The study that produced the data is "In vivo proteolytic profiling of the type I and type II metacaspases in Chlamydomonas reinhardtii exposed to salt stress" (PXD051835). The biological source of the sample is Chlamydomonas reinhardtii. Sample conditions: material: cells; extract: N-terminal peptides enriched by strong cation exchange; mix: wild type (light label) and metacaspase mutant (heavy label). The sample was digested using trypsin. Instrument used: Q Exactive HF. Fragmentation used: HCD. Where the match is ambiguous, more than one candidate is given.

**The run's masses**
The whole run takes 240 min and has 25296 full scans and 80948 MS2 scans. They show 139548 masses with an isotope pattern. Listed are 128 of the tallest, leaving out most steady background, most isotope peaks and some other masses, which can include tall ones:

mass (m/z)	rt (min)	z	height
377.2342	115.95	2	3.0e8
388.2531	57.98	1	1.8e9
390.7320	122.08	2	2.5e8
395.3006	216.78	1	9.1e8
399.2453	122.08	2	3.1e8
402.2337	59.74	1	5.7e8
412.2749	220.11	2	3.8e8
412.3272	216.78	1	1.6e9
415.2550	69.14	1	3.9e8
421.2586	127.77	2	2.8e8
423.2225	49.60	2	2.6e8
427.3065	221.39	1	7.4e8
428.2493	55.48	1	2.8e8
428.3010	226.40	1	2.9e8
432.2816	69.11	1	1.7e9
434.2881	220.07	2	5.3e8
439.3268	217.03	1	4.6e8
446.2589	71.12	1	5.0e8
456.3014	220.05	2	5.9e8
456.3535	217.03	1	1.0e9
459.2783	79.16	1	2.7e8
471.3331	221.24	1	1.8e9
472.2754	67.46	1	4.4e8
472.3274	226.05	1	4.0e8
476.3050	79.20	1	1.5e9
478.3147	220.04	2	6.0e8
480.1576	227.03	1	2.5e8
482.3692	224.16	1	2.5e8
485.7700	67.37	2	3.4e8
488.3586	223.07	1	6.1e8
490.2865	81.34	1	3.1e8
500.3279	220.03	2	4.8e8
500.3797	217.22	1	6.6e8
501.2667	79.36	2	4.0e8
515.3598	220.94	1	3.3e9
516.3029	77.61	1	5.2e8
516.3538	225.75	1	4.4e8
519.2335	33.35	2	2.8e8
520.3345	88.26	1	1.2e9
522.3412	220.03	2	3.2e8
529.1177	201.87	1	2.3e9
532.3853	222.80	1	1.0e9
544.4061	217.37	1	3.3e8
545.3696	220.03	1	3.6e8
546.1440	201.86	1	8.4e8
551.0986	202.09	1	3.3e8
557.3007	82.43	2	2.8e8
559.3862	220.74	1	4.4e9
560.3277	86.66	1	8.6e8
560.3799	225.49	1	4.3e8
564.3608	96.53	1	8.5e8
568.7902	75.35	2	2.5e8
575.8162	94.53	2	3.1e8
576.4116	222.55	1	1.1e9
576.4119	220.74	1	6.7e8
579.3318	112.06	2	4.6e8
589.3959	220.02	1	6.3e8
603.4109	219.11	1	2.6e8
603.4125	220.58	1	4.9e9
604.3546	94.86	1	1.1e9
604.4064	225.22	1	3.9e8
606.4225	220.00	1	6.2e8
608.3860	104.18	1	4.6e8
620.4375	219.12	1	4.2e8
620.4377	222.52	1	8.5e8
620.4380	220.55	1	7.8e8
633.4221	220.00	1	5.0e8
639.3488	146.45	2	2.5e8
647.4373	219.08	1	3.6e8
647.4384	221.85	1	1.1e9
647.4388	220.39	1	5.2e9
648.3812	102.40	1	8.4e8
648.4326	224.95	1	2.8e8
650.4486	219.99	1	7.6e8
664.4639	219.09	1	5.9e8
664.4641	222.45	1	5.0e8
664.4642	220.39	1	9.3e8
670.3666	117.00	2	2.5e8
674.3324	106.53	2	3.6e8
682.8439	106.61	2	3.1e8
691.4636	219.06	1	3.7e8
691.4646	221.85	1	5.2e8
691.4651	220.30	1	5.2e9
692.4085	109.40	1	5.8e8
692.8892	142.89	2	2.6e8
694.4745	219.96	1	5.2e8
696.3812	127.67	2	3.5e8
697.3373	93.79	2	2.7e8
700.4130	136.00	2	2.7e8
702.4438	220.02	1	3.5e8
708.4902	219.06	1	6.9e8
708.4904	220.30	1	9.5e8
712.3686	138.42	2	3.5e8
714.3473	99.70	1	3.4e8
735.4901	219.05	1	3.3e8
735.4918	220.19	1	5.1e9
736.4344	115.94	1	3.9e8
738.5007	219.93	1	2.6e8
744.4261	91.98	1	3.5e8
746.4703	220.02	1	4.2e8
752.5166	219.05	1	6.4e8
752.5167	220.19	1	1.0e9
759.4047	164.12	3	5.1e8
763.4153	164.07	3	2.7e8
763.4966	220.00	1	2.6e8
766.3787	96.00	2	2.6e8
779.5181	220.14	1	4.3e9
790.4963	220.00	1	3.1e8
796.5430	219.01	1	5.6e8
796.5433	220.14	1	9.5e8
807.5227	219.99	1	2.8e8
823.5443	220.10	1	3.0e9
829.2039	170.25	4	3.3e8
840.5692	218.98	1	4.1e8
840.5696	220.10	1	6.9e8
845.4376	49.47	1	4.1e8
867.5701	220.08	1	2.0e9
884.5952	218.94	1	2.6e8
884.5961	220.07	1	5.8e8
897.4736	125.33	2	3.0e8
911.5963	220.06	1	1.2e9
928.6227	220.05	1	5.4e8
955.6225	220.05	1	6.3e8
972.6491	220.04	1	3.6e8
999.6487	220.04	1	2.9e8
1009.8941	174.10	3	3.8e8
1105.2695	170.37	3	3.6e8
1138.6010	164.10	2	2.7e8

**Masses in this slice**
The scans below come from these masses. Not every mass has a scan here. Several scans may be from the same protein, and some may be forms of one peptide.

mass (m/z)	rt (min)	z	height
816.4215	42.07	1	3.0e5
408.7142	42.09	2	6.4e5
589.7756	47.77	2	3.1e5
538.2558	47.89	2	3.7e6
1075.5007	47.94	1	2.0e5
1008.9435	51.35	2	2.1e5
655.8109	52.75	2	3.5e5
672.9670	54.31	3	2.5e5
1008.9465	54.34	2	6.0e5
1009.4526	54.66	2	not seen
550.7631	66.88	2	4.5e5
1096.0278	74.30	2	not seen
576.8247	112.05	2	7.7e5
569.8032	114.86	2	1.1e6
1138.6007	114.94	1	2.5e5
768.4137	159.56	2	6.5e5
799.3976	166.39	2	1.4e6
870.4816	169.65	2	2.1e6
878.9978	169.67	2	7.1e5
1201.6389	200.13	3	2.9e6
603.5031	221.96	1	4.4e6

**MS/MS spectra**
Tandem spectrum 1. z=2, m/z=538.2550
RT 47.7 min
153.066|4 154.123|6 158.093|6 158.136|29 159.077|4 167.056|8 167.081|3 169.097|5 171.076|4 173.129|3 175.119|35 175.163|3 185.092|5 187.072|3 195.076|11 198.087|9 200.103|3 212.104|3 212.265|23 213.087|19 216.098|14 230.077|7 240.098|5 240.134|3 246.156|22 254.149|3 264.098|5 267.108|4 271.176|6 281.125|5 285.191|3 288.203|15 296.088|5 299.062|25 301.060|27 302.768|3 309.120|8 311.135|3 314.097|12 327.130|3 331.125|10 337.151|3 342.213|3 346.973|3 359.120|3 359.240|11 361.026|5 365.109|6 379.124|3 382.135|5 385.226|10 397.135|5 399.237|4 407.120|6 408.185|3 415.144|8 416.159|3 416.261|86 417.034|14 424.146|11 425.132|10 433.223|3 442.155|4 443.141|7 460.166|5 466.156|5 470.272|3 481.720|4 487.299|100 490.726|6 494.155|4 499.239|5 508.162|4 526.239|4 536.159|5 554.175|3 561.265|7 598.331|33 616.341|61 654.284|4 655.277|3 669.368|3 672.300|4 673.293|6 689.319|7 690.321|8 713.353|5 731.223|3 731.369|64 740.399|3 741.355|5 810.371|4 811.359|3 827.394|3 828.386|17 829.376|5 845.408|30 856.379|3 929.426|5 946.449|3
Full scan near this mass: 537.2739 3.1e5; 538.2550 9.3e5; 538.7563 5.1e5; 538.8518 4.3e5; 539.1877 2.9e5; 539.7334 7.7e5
Proposed sequence: [+42.0106]-STNDEAGALR (0.99)
Protein: Truncated hemoglobin 3 (THB3, R9S068)
Interpreted peaks: 158.09 is y1-NH3, 175.12 is y1, 198.09 is TN-H2O internal, 200.10 is AGA internal, 213.09 is b2-H2O, 216.10 is TN internal, 230.08 is ND internal, 271.18 is y2-NH3, 288.20 is y2, 327.13 is b3-H2O, 331.13 is TND internal, 342.21 is y3-NH3, 359.12 is NDE internal, 359.24 is y3, 399.24 is y4-NH3, 416.26 is y4, 442.16 is b4-H2O, 443.14 is b4-NH3, 460.17 is b4, 470.27 is y5-NH3, 487.30 is y5, 598.33 is y6-H2O, 616.34 is y6, 713.35 is y7-H2O, 731.37 is y7, 827.39 is y8-H2O, 828.39 is y8-NH3, 845.41 is y8, 929.43 is y9-NH3

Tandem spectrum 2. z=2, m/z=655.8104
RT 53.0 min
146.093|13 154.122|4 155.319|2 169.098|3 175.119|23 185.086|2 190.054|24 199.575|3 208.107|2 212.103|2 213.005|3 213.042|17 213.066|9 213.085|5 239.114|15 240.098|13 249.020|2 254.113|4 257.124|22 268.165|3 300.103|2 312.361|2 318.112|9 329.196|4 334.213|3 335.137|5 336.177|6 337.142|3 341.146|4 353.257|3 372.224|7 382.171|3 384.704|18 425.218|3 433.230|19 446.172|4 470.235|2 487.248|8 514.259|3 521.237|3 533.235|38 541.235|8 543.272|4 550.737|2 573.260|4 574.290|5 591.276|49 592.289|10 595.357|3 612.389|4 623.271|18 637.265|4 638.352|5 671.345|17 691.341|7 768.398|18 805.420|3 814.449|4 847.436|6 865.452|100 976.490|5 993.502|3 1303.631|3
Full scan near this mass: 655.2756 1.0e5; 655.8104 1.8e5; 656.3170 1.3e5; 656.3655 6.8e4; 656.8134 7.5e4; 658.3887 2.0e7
Proposed sequence: [+42.0106]-M[+15.9949]QQPPPGGGLDR (0.99)
Protein: Uncharacterized protein (CHLRE_13g575600v5, A0A2K3CZZ2)
Interpreted peaks: 175.12 is y1, 190.05 is b1, 212.10 is PGG internal, 254.11 is b2-CH4SO, 257.12 is QQ internal, 300.10 is b2-H2O, 318.11 is b2, 336.18 is y7++, 382.17 is b3-CH4SO, 384.70 is y8++, 433.23 is y9++, 446.17 is b3, 574.29 is y6, 671.35 is y7, 768.40 is y8, 847.44 is y9-H2O, 865.45 is y9, 976.49 is y10-NH3, 993.50 is y10

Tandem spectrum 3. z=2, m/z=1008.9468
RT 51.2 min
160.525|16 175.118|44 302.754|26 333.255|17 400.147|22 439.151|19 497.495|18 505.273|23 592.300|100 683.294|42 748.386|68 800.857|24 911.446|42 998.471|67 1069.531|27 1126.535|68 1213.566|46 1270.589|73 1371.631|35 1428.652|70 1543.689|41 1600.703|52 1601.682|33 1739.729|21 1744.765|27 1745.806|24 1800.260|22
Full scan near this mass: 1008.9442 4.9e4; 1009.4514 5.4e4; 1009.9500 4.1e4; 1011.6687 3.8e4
Proposed sequence: NGTGSGN[+0.9840]GTGSGASYGVSGSSVR (0.98)
Protein: Uncharacterized protein (CHLRE_06g259100v5, A0A2K3DMK6)
Interpreted peaks: 175.12 is y1, 400.15 is b5-NH3, 505.27 is y5, 592.30 is y6, 748.39 is y8, 800.86 is y18++, 911.45 is y9, 998.47 is y10, 1069.53 is y11, 1126.54 is y12, 1213.57 is y13, 1270.59 is y14, 1371.63 is y15, 1428.65 is y16, 1543.69 is y17, 1600.70 is y18, 1744.77 is y20

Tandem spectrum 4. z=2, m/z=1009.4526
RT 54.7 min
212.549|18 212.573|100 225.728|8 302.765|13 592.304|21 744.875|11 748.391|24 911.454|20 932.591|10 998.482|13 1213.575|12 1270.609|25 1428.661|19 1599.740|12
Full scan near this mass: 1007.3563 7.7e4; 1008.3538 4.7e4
Proposed sequence: N[+0.9840]GTGSGNGTGSGASYGVSGSSVR as its M+1 isotope (0.50); NGTGSGNGTGSGASYGVSGSSVR as its M+2 isotope (0.30); NGTGSGN[+0.9840]GTGSGASYGVSGSSVR as its M+1 isotope (0.10)
Protein: Uncharacterized protein (CHLRE_06g259100v5, A0A2K3DMK6)
Interpreted peaks (best match): 592.30 is y6, 748.39 is y8, 911.45 is y9, 998.48 is y10, 1213.58 is y13, 1270.61 is y14, 1428.66 is y16, 1599.74 is y18

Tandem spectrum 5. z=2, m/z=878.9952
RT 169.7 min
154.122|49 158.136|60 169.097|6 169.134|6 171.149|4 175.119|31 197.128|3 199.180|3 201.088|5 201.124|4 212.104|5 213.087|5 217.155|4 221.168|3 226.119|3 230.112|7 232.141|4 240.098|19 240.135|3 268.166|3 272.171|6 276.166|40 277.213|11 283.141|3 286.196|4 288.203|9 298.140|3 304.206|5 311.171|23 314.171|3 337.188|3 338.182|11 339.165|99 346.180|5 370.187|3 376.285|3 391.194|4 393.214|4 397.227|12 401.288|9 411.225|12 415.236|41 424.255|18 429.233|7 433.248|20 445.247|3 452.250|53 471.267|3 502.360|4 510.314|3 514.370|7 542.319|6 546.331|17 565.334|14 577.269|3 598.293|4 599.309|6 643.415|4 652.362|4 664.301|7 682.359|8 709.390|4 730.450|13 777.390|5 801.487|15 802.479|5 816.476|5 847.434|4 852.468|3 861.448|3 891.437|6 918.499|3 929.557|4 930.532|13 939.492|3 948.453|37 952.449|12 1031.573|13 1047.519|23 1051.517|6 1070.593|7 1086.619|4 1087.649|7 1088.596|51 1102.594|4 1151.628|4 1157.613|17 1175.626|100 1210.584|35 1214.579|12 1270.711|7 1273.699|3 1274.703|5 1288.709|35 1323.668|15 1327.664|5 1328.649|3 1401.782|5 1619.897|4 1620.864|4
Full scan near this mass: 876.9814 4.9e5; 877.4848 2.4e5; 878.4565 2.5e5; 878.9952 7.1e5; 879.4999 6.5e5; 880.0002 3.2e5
Proposed sequence: QQVLLSGTEASEIILR (0.99)
Protein: CCT-beta (CHLRE_09g416750v5, A0A2K3DG23)
Interpreted peaks: 175.12 is y1, 201.09 is EA internal, 201.12 is LS internal, 240.10 is b2-NH3, 288.20 is y2, 338.18 is b3-H2O, 339.17 is b3-NH3, 401.29 is y3, 452.25 is b4-NH3, 514.37 is y4, 565.33 is b5-NH3, 643.42 is y5, 652.36 is b6-NH3, 709.39 is b7-NH3, 730.45 is y6, 801.49 is y7, 930.53 is y8, 1031.57 is y9, 1070.59 is y10-H2O, 1088.60 is y10, 1157.61 is y11-H2O, 1175.63 is y11, 1270.71 is y12-H2O, 1288.71 is y12, 1401.78 is y13

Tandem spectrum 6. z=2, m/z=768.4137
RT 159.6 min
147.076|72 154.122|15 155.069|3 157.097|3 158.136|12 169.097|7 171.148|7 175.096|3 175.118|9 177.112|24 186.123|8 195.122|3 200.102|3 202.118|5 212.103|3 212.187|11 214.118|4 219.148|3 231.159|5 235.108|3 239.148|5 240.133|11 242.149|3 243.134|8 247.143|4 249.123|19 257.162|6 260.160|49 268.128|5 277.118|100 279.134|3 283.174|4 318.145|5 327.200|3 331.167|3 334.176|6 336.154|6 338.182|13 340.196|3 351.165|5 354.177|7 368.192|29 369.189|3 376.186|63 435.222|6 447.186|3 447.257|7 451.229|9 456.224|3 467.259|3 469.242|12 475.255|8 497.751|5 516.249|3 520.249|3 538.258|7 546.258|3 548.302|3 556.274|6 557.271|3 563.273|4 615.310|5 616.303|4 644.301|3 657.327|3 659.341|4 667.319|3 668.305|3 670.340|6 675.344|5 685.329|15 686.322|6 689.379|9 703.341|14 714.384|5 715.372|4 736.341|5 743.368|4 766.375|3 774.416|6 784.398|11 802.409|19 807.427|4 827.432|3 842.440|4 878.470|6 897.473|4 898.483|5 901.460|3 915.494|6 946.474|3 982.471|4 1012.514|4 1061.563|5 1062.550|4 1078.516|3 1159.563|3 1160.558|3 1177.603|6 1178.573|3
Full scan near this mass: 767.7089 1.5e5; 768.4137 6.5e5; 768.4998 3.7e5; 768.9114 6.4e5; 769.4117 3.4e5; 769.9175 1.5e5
Proposed sequence: FEVVPAAQTSFVLQ (0.99)
Protein: Thioredoxin domain-containing protein (CHLRE_13g586050v5, A0A2K3D0R0)
Interpreted peaks: 147.08 is y1, 169.10 is PA internal, 200.10 is AQ internal, 219.15 is FV-CO internal, 235.11 is SF internal, 240.13 is PAA internal, 242.15 is y2-H2O, 243.13 is y2-NH3, 247.14 is FV internal, 249.12 is a2, 260.16 is y2, 277.12 is b2, 318.15 is TSF-H2O internal, 334.18 is SFV internal, 336.15 is TSF internal, 368.19 is PAAQ internal, 376.19 is b3, 435.22 is TSFV internal, 447.26 is a4, 469.24 is PAAQT internal, 475.26 is b4, 556.27 is PAAQTS internal, 714.38 is b7, 842.44 is b8, 1012.51 is b10-H2O, 1061.56 is y10, 1160.56 is b11-NH3

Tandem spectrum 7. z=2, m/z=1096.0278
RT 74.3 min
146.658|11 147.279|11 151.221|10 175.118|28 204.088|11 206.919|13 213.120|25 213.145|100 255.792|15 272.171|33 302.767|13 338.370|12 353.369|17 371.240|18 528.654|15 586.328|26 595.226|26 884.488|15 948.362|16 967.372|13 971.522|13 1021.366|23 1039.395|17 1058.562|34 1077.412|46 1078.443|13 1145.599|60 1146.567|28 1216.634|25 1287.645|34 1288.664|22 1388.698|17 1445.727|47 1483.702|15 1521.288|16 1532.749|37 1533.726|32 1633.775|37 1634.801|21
Proposed sequence: LGGSGDATSGTAASSSGAAVSGAVPR (0.99)
Protein: Dynamin-related GTPase (CHLRE_17g724150v5, A0A2K3CQI1)
Interpreted peaks: 175.12 is y1, 272.17 is y2, 371.24 is y3, 586.33 is y6, 884.49 is y10, 971.52 is y11, 1058.56 is y12, 1145.60 is y13, 1216.63 is y14, 1287.65 is y15, 1388.70 is y16, 1445.73 is y17, 1532.75 is y18

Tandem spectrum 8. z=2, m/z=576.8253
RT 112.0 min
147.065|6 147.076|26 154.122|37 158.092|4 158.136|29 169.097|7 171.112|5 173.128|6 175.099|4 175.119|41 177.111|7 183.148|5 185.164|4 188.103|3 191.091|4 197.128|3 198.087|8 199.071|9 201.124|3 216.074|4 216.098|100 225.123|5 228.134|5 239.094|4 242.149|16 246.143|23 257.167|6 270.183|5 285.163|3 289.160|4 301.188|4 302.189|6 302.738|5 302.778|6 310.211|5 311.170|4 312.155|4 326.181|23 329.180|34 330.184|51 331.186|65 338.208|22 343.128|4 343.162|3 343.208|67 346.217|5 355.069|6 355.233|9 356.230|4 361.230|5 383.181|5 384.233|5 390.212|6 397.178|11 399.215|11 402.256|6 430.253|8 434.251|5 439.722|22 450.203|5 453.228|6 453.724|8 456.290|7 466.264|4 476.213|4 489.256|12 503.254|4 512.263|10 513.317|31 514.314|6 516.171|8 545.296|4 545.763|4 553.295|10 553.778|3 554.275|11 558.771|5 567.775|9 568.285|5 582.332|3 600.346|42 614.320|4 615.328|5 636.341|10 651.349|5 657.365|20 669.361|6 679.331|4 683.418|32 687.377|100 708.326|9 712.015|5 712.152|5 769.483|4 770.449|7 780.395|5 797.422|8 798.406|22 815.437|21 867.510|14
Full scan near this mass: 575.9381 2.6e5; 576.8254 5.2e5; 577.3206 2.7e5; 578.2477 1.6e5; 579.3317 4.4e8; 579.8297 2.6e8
Proposed sequence: [-17.0265]-QLLQSSGLPAR (0.99)
Protein: DNA repair protein RecN (CHLRE_07g347600v5, A0A2K3DL26)
Interpreted peaks: 158.09 is y1-NH3, 175.12 is y1, 197.13 is a2, 225.12 is b2, 310.21 is a3, 311.17 is LQS-H2O internal, 326.18 is y3-NH3, 329.18 is LQS internal, 338.21 is b3, 343.21 is y3, 355.23 is LLQ internal, 399.22 is y8-H2O++, 456.29 is y4, 466.26 is b4, 513.32 is y5, 553.30 is b5, 582.33 is y6-H2O, 600.35 is y6, 669.36 is y7-H2O, 679.33 is b7-H2O, 687.38 is y7, 797.42 is y8-H2O, 798.41 is y8-NH3, 815.44 is y8

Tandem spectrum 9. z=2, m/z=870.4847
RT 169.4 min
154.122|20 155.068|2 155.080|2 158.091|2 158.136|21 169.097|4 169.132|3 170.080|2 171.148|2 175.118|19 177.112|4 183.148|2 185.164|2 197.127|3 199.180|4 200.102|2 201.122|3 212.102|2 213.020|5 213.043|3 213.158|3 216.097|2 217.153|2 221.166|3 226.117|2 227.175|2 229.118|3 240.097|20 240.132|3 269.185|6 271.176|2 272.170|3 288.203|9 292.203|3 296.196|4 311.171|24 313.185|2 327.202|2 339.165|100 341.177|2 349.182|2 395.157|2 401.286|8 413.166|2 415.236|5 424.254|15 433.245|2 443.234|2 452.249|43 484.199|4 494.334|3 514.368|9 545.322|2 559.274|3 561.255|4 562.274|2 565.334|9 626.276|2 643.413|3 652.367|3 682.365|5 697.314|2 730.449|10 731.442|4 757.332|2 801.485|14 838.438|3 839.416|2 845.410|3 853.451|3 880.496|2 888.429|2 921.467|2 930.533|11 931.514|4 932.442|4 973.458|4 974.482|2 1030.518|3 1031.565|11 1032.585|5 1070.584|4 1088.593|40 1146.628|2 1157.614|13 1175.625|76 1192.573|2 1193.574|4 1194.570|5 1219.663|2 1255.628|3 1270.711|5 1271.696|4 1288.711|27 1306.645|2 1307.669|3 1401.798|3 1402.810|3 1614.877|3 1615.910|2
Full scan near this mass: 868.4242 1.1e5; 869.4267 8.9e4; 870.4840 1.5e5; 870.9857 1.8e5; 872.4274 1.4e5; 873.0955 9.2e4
Against scan 5, the neutral mass is about 17.02 Da lighter. Recurring here: that scan's y6, y7, y8, y9, y10, y11, y12 and y13.
Proposed sequence: [-17.0265]-QQVLLSGTEASEIILR (0.99)
Protein: CCT-beta (CHLRE_09g416750v5, A0A2K3DG23)
Interpreted peaks: 158.09 is y1-NH3, 175.12 is y1, 185.16 is VL-CO internal, 199.18 is LL-CO internal, 201.12 is LS internal, 212.10 is a2, 213.16 is VL internal, 227.18 is LL internal, 240.10 is b2, 271.18 is y2-NH3, 288.20 is y2, 311.17 is a3, 339.17 is b3, 401.29 is y3, 424.25 is a4, 452.25 is b4, 514.37 is y4, 565.33 is b5, 643.41 is y5, 652.37 is b6, 730.45 is y6, 801.49 is y7, 921.47 is b9-H2O, 930.53 is y8, 1031.57 is y9, 1070.58 is y10-H2O, 1088.59 is y10, 1157.61 is y11-H2O, 1175.63 is y11, 1270.71 is y12-H2O, 1271.70 is y12-NH3, 1288.71 is y12, 1401.80 is y13, 1402.81 is y13 iso1

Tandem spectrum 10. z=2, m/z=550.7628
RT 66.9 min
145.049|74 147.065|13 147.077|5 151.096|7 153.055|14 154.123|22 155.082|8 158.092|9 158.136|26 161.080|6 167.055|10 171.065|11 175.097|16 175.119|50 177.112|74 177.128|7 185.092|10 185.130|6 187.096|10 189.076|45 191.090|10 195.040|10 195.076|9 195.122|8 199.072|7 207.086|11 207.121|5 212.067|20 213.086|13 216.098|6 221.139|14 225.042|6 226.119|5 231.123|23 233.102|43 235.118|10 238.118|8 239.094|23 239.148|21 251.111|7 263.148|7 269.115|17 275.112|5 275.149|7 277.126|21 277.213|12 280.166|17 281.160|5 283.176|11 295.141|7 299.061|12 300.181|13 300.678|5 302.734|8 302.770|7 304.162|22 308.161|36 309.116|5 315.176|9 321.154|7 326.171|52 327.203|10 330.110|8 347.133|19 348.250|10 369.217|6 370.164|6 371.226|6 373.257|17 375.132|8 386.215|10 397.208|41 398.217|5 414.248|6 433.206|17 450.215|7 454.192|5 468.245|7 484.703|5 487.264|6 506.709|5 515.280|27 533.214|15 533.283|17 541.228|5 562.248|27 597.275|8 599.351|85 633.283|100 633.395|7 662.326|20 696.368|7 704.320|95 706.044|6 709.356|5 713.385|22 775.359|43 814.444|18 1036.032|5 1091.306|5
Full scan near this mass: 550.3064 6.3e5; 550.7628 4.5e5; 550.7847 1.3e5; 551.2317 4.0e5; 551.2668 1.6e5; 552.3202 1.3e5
Proposed sequence: [-17.0265]-QTLAAAEEER (0.99)
Protein: Uncharacterized protein (CHLRE_02g080800v5, A0A2K3E0I4)
Interpreted peaks: 158.09 is y1-NH3, 175.12 is y1, 185.09 is a2, 195.08 is b2-H2O, 213.09 is b2, 304.16 is y2, 308.16 is b3-H2O, 326.17 is b3, 327.20 is LAAA internal, 397.21 is b4, 433.21 is y3, 468.25 is b5, 562.25 is y4, 633.28 is y5, 704.32 is y6, 775.36 is y7

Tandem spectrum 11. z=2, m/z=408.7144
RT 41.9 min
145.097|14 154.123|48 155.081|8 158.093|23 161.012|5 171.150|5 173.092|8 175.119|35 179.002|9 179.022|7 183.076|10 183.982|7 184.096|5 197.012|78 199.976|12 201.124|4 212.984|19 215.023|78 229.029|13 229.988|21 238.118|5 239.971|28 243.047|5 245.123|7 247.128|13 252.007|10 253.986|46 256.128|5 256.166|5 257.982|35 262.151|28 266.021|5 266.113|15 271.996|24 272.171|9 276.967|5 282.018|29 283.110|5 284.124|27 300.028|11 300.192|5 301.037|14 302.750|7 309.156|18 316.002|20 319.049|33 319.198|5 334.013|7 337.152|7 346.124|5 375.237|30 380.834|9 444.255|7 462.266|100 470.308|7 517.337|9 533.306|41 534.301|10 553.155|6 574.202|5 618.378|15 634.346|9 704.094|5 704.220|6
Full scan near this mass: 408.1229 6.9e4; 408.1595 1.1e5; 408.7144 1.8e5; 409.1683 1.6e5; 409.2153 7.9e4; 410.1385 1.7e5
Proposed sequence: [-17.0265]-QATASLSR (0.99)
Protein: Uncharacterized protein (CHLRE_06g259100v5, A0A2K3DMK6)
Interpreted peaks: 155.08 is a2, 158.09 is y1-NH3, 175.12 is y1, 183.08 is b2, 245.12 is y2-NH3, 256.13 is a3, 262.15 is y2, 266.11 is b3-H2O, 284.12 is b3, 337.15 is b4-H2O, 375.24 is y3, 444.26 is y4-H2O, 462.27 is y4, 533.31 is y5, 634.35 is y6

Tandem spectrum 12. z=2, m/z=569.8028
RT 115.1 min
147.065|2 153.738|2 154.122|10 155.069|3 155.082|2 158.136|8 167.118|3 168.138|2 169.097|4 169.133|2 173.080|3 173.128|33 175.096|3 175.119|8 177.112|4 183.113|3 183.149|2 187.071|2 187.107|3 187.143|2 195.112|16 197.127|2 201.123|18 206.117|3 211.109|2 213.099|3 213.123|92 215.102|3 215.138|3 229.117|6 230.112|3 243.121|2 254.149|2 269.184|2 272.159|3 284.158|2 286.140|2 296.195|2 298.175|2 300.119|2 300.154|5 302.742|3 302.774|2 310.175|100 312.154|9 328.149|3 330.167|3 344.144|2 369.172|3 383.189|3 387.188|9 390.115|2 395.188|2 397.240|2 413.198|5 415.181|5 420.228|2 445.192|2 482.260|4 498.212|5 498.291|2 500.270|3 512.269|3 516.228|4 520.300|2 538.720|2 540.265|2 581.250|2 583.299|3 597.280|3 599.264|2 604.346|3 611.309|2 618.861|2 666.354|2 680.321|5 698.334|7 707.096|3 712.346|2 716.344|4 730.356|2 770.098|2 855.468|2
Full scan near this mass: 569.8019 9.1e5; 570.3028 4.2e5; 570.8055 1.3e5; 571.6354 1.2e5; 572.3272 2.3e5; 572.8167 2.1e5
Proposed sequence: TVADIDTLPPP (0.99)
Protein: PRP1 splicing factor N-terminal domain-containing protein (CHLRE_14g633650v5, A0A2K3CYX5)
Interpreted peaks: 173.13 is a2, 183.11 is b2-H2O, 187.07 is AD internal, 187.14 is TL-CO internal, 195.11 is y2-H2O, 197.13 is TL-H2O internal, 201.12 is b2, 213.12 is y2, 215.14 is TL internal, 229.12 is DI internal, 254.15 is b3-H2O, 272.16 is b3, 286.14 is VAD internal, 300.15 is ADI internal, 310.18 is y3, 312.15 is IDT-H2O internal, 330.17 is IDT internal, 344.14 is DID internal, 369.17 is b4-H2O, 387.19 is b4, 415.18 is ADID internal, 445.19 is DIDT internal, 482.26 is b5-H2O, 500.27 is b5, 597.28 is b6-H2O, 698.33 is b7-H2O, 716.34 is b7

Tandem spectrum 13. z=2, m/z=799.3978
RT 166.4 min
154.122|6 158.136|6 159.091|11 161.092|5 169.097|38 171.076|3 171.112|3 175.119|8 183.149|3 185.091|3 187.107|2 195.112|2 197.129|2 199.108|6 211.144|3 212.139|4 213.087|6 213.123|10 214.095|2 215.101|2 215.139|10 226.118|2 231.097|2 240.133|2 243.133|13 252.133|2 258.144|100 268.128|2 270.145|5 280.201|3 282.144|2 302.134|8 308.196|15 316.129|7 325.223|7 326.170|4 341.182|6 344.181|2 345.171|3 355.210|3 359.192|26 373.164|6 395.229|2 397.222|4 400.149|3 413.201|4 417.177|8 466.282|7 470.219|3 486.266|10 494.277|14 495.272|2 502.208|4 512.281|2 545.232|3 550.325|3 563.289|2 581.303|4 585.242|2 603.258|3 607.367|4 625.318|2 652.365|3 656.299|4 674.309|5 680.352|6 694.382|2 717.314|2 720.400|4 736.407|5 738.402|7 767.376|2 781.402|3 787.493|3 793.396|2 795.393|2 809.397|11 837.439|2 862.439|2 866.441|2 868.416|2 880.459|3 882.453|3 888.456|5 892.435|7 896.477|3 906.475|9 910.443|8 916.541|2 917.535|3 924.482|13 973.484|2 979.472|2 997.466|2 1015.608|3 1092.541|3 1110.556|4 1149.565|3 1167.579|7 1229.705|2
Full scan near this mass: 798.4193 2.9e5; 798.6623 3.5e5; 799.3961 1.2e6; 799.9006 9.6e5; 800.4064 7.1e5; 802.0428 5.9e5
Proposed sequence: LETSPPLWWETPAA (0.99)
Protein: Methionine aminopeptidase (CHLRE_06g279750v5, A8J1Z0)
Interpreted peaks: 159.09 is immonium W, 161.09 is y2, 169.10 is PA internal, 171.11 is TP-CO internal, 183.15 is PL-CO internal, 185.09 is SP internal, 195.11 is PP internal, 199.11 is TP internal, 211.14 is PL internal, 213.09 is ET-H2O internal, 215.14 is a2, 231.10 is ET internal, 240.13 is y3-H2O, 243.13 is b2, 252.13 is TPA-H2O internal, 258.14 is y3, 270.15 is TPA internal, 282.14 is SPP internal, 308.20 is PPL internal, 316.13 is WE internal, 326.17 is b3-H2O, 341.18 is y4-H2O, 344.18 is b3, 345.17 is WW-CO internal, 359.19 is y4, 373.16 is WW internal, 395.23 is SPPL internal, 397.22 is PLW internal, 413.20 is b4-H2O, 417.18 is WET internal, 470.22 is y5-H2O, 494.28 is PPLW internal, 502.21 is WWE internal, 603.26 is WWET internal, 625.32 is b6, 656.30 is y6-H2O, 674.31 is y6, 680.35 is PPLWW internal, 738.40 is b7, 809.40 is PPLWWE internal, 906.48 is b8-H2O, 924.48 is b8, 973.48 is y8, 1092.54 is b9-H2O, 1110.56 is b9, 1149.57 is y10-H2O, 1167.58 is y10

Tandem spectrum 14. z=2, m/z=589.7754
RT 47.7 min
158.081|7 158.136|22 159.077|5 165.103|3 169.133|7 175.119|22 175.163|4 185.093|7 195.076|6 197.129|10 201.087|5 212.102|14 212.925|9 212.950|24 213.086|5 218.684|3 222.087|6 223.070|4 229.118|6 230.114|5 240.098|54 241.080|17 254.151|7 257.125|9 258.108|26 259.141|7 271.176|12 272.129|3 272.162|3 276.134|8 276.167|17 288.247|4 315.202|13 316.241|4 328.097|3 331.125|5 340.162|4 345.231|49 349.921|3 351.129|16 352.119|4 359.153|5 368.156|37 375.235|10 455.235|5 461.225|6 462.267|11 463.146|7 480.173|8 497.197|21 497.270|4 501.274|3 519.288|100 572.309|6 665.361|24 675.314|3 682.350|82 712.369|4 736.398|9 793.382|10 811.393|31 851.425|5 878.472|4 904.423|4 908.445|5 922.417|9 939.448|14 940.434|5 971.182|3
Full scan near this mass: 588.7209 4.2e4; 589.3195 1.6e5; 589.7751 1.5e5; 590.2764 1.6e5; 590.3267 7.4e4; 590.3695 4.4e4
Proposed sequence: [-17.0265]-QQQEYGSVTR (0.99)
Protein: SSD domain-containing protein (CHLRE_12g550900v5, A0A2K3D665)
Interpreted peaks: 175.12 is y1, 212.10 is a2, 222.09 is b2-H2O, 223.07 is b2-NH3, 230.11 is QE-CO internal, 240.10 is b2, 257.13 is QQ internal, 258.11 is QE internal, 259.14 is y2-NH3, 276.17 is y2, 340.16 is a3, 351.13 is b3-NH3, 368.16 is b3, 375.24 is y3, 461.23 is y8-H2O++, 462.27 is y4, 480.17 is b4-NH3, 497.20 is b4, 501.27 is y5-H2O, 519.29 is y5, 682.35 is y6, 793.38 is y7-H2O, 811.39 is y7, 922.42 is y8-NH3, 939.45 is y8

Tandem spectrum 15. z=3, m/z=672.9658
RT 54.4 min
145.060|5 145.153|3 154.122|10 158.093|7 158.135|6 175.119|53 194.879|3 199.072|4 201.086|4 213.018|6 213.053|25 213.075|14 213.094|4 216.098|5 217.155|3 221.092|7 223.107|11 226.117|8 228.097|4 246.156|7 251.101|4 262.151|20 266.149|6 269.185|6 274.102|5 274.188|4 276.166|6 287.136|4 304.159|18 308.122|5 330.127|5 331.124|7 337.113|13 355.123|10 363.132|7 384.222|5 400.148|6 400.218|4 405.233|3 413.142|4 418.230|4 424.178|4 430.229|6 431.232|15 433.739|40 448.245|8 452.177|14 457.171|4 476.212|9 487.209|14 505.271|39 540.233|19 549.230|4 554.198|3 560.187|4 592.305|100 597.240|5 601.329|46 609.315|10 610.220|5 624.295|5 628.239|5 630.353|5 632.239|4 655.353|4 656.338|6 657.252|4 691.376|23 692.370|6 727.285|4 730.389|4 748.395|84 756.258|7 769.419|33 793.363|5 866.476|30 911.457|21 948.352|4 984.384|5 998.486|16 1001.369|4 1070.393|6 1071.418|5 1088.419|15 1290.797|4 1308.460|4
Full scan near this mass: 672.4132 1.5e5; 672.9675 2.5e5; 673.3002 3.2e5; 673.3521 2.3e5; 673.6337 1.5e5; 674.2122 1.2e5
The same neutral mass as scan 3, in a different charge state, but 3 min later. A modification may sit on another residue here, which would move the fragments between the two sites. The peaks in common include scan 3's y1, y5, y6, y8, y9 and y10.
Proposed sequence: N[+0.9840]GTGSGNGTGSGASYGVSGSSVR (0.95)
Protein: Uncharacterized protein (CHLRE_06g259100v5, A0A2K3DMK6)
Interpreted peaks: 145.06 is a2, 158.09 is y1-NH3, 175.12 is y1, 216.10 is GTG internal, 221.09 is YG internal, 223.11 is SY-CO internal, 251.10 is SY internal, 274.10 is b3, 274.19 is y2, 308.12 is SYG internal, 331.12 is b4, 400.15 is b5-H2O, 448.25 is y4, 457.17 is b6-H2O, 505.27 is y5, 592.31 is y6, 628.24 is b8-H2O, 691.38 is y7, 730.39 is y8-H2O, 748.40 is y8, 911.46 is y9, 948.35 is b12, 998.49 is y10, 1088.42 is b14-H2O

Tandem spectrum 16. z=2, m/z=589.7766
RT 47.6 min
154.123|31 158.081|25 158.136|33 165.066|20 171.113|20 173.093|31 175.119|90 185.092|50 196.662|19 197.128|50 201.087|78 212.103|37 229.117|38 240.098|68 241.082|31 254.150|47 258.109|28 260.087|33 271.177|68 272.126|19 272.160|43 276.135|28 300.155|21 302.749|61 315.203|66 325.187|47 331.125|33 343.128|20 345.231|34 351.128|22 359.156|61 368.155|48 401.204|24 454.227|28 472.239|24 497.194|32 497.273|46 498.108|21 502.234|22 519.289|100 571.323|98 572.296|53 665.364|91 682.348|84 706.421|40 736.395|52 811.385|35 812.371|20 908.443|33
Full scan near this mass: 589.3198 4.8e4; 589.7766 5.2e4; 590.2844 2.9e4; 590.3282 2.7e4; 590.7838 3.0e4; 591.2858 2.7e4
Same precursor as scan 14 and at about the same time. Recurring here: that scan's b2, b3, b4, y1, y5, y6 and y7.
Proposed sequence: [-17.0265]-QQQEYGSVTR (0.98)
Protein: SSD domain-containing protein (CHLRE_12g550900v5, A0A2K3D665)
Interpreted peaks: 175.12 is y1, 212.10 is a2, 240.10 is b2, 351.13 is b3-NH3, 368.16 is b3, 497.19 is b4, 519.29 is y5, 682.35 is y6, 811.39 is y7

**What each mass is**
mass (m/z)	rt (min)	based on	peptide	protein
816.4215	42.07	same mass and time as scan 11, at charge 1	[-17.0265]-QATASLSR	Uncharacterized protein (A0A2K3DMK6)
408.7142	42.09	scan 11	[-17.0265]-QATASLSR	Uncharacterized protein (A0A2K3DMK6)
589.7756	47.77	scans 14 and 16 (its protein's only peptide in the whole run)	[-17.0265]-QQQEYGSVTR	SSD domain-containing protein (A0A2K3D665) (rests on one peptide)
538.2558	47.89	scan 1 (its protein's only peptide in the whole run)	[+42.0106]-STNDEAGALR	THB3 (rests on one peptide)
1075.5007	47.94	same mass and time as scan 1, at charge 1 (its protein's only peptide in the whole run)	[+42.0106]-STNDEAGALR	THB3 (rests on one peptide)
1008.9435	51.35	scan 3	NGTGSGN[+0.9840]GTGSGASYGVSGSSVR	Uncharacterized protein (A0A2K3DMK6)
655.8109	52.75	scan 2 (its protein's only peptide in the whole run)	[+42.0106]-M[+15.9949]QQPPPGGGLDR	Uncharacterized protein (A0A2K3CZZ2) (rests on one peptide)
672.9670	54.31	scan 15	N[+0.9840]GTGSGNGTGSGASYGVSGSSVR	Uncharacterized protein (A0A2K3DMK6)
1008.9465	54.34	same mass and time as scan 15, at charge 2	N[+0.9840]GTGSGNGTGSGASYGVSGSSVR	Uncharacterized protein (A0A2K3DMK6)
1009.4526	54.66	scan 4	N[+0.9840]GTGSGNGTGSGASYGVSGSSVR as its M+1 isotope (uncertain)	Uncharacterized protein (A0A2K3DMK6)
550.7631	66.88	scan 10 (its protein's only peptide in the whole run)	[-17.0265]-QTLAAAEEER	Uncharacterized protein (A0A2K3E0I4) (rests on one peptide)
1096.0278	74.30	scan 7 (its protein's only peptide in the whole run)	LGGSGDATSGTAASSSGAAVSGAVPR	Dynamin-related GTPase (A0A2K3CQI1) (rests on one peptide)
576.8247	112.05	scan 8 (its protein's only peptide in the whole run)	[-17.0265]-QLLQSSGLPAR	DNA repair protein RecN (A0A2K3DL26) (rests on one peptide)
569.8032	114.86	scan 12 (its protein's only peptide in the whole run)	TVADIDTLPPP	PRP1 splicing factor N-terminal domain-containing protein (A0A2K3CYX5) (rests on one peptide)
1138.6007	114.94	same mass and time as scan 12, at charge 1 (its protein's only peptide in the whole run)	TVADIDTLPPP	PRP1 splicing factor N-terminal domain-containing protein (A0A2K3CYX5) (rests on one peptide)
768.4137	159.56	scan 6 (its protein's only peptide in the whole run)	FEVVPAAQTSFVLQ	Thioredoxin domain-containing protein (A0A2K3D0R0) (rests on one peptide)
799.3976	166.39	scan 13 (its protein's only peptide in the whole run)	LETSPPLWWETPAA	Methionine aminopeptidase (A8J1Z0) (rests on one peptide)
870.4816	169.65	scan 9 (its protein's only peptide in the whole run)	[-17.0265]-QQVLLSGTEASEIILR	CCT-beta (A0A2K3DG23) (rests on one peptide)
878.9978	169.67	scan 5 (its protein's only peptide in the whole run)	QQVLLSGTEASEIILR	CCT-beta (A0A2K3DG23) (rests on one peptide)
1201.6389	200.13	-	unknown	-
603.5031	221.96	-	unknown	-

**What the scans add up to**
- Scans 3, 4, 11 and 15: 2 peptides of Uncharacterized protein (CHLRE_06g259100v5, A0A2K3DMK6). These scans cover residues 640-647 and 1275-1297 of its 1304 residues.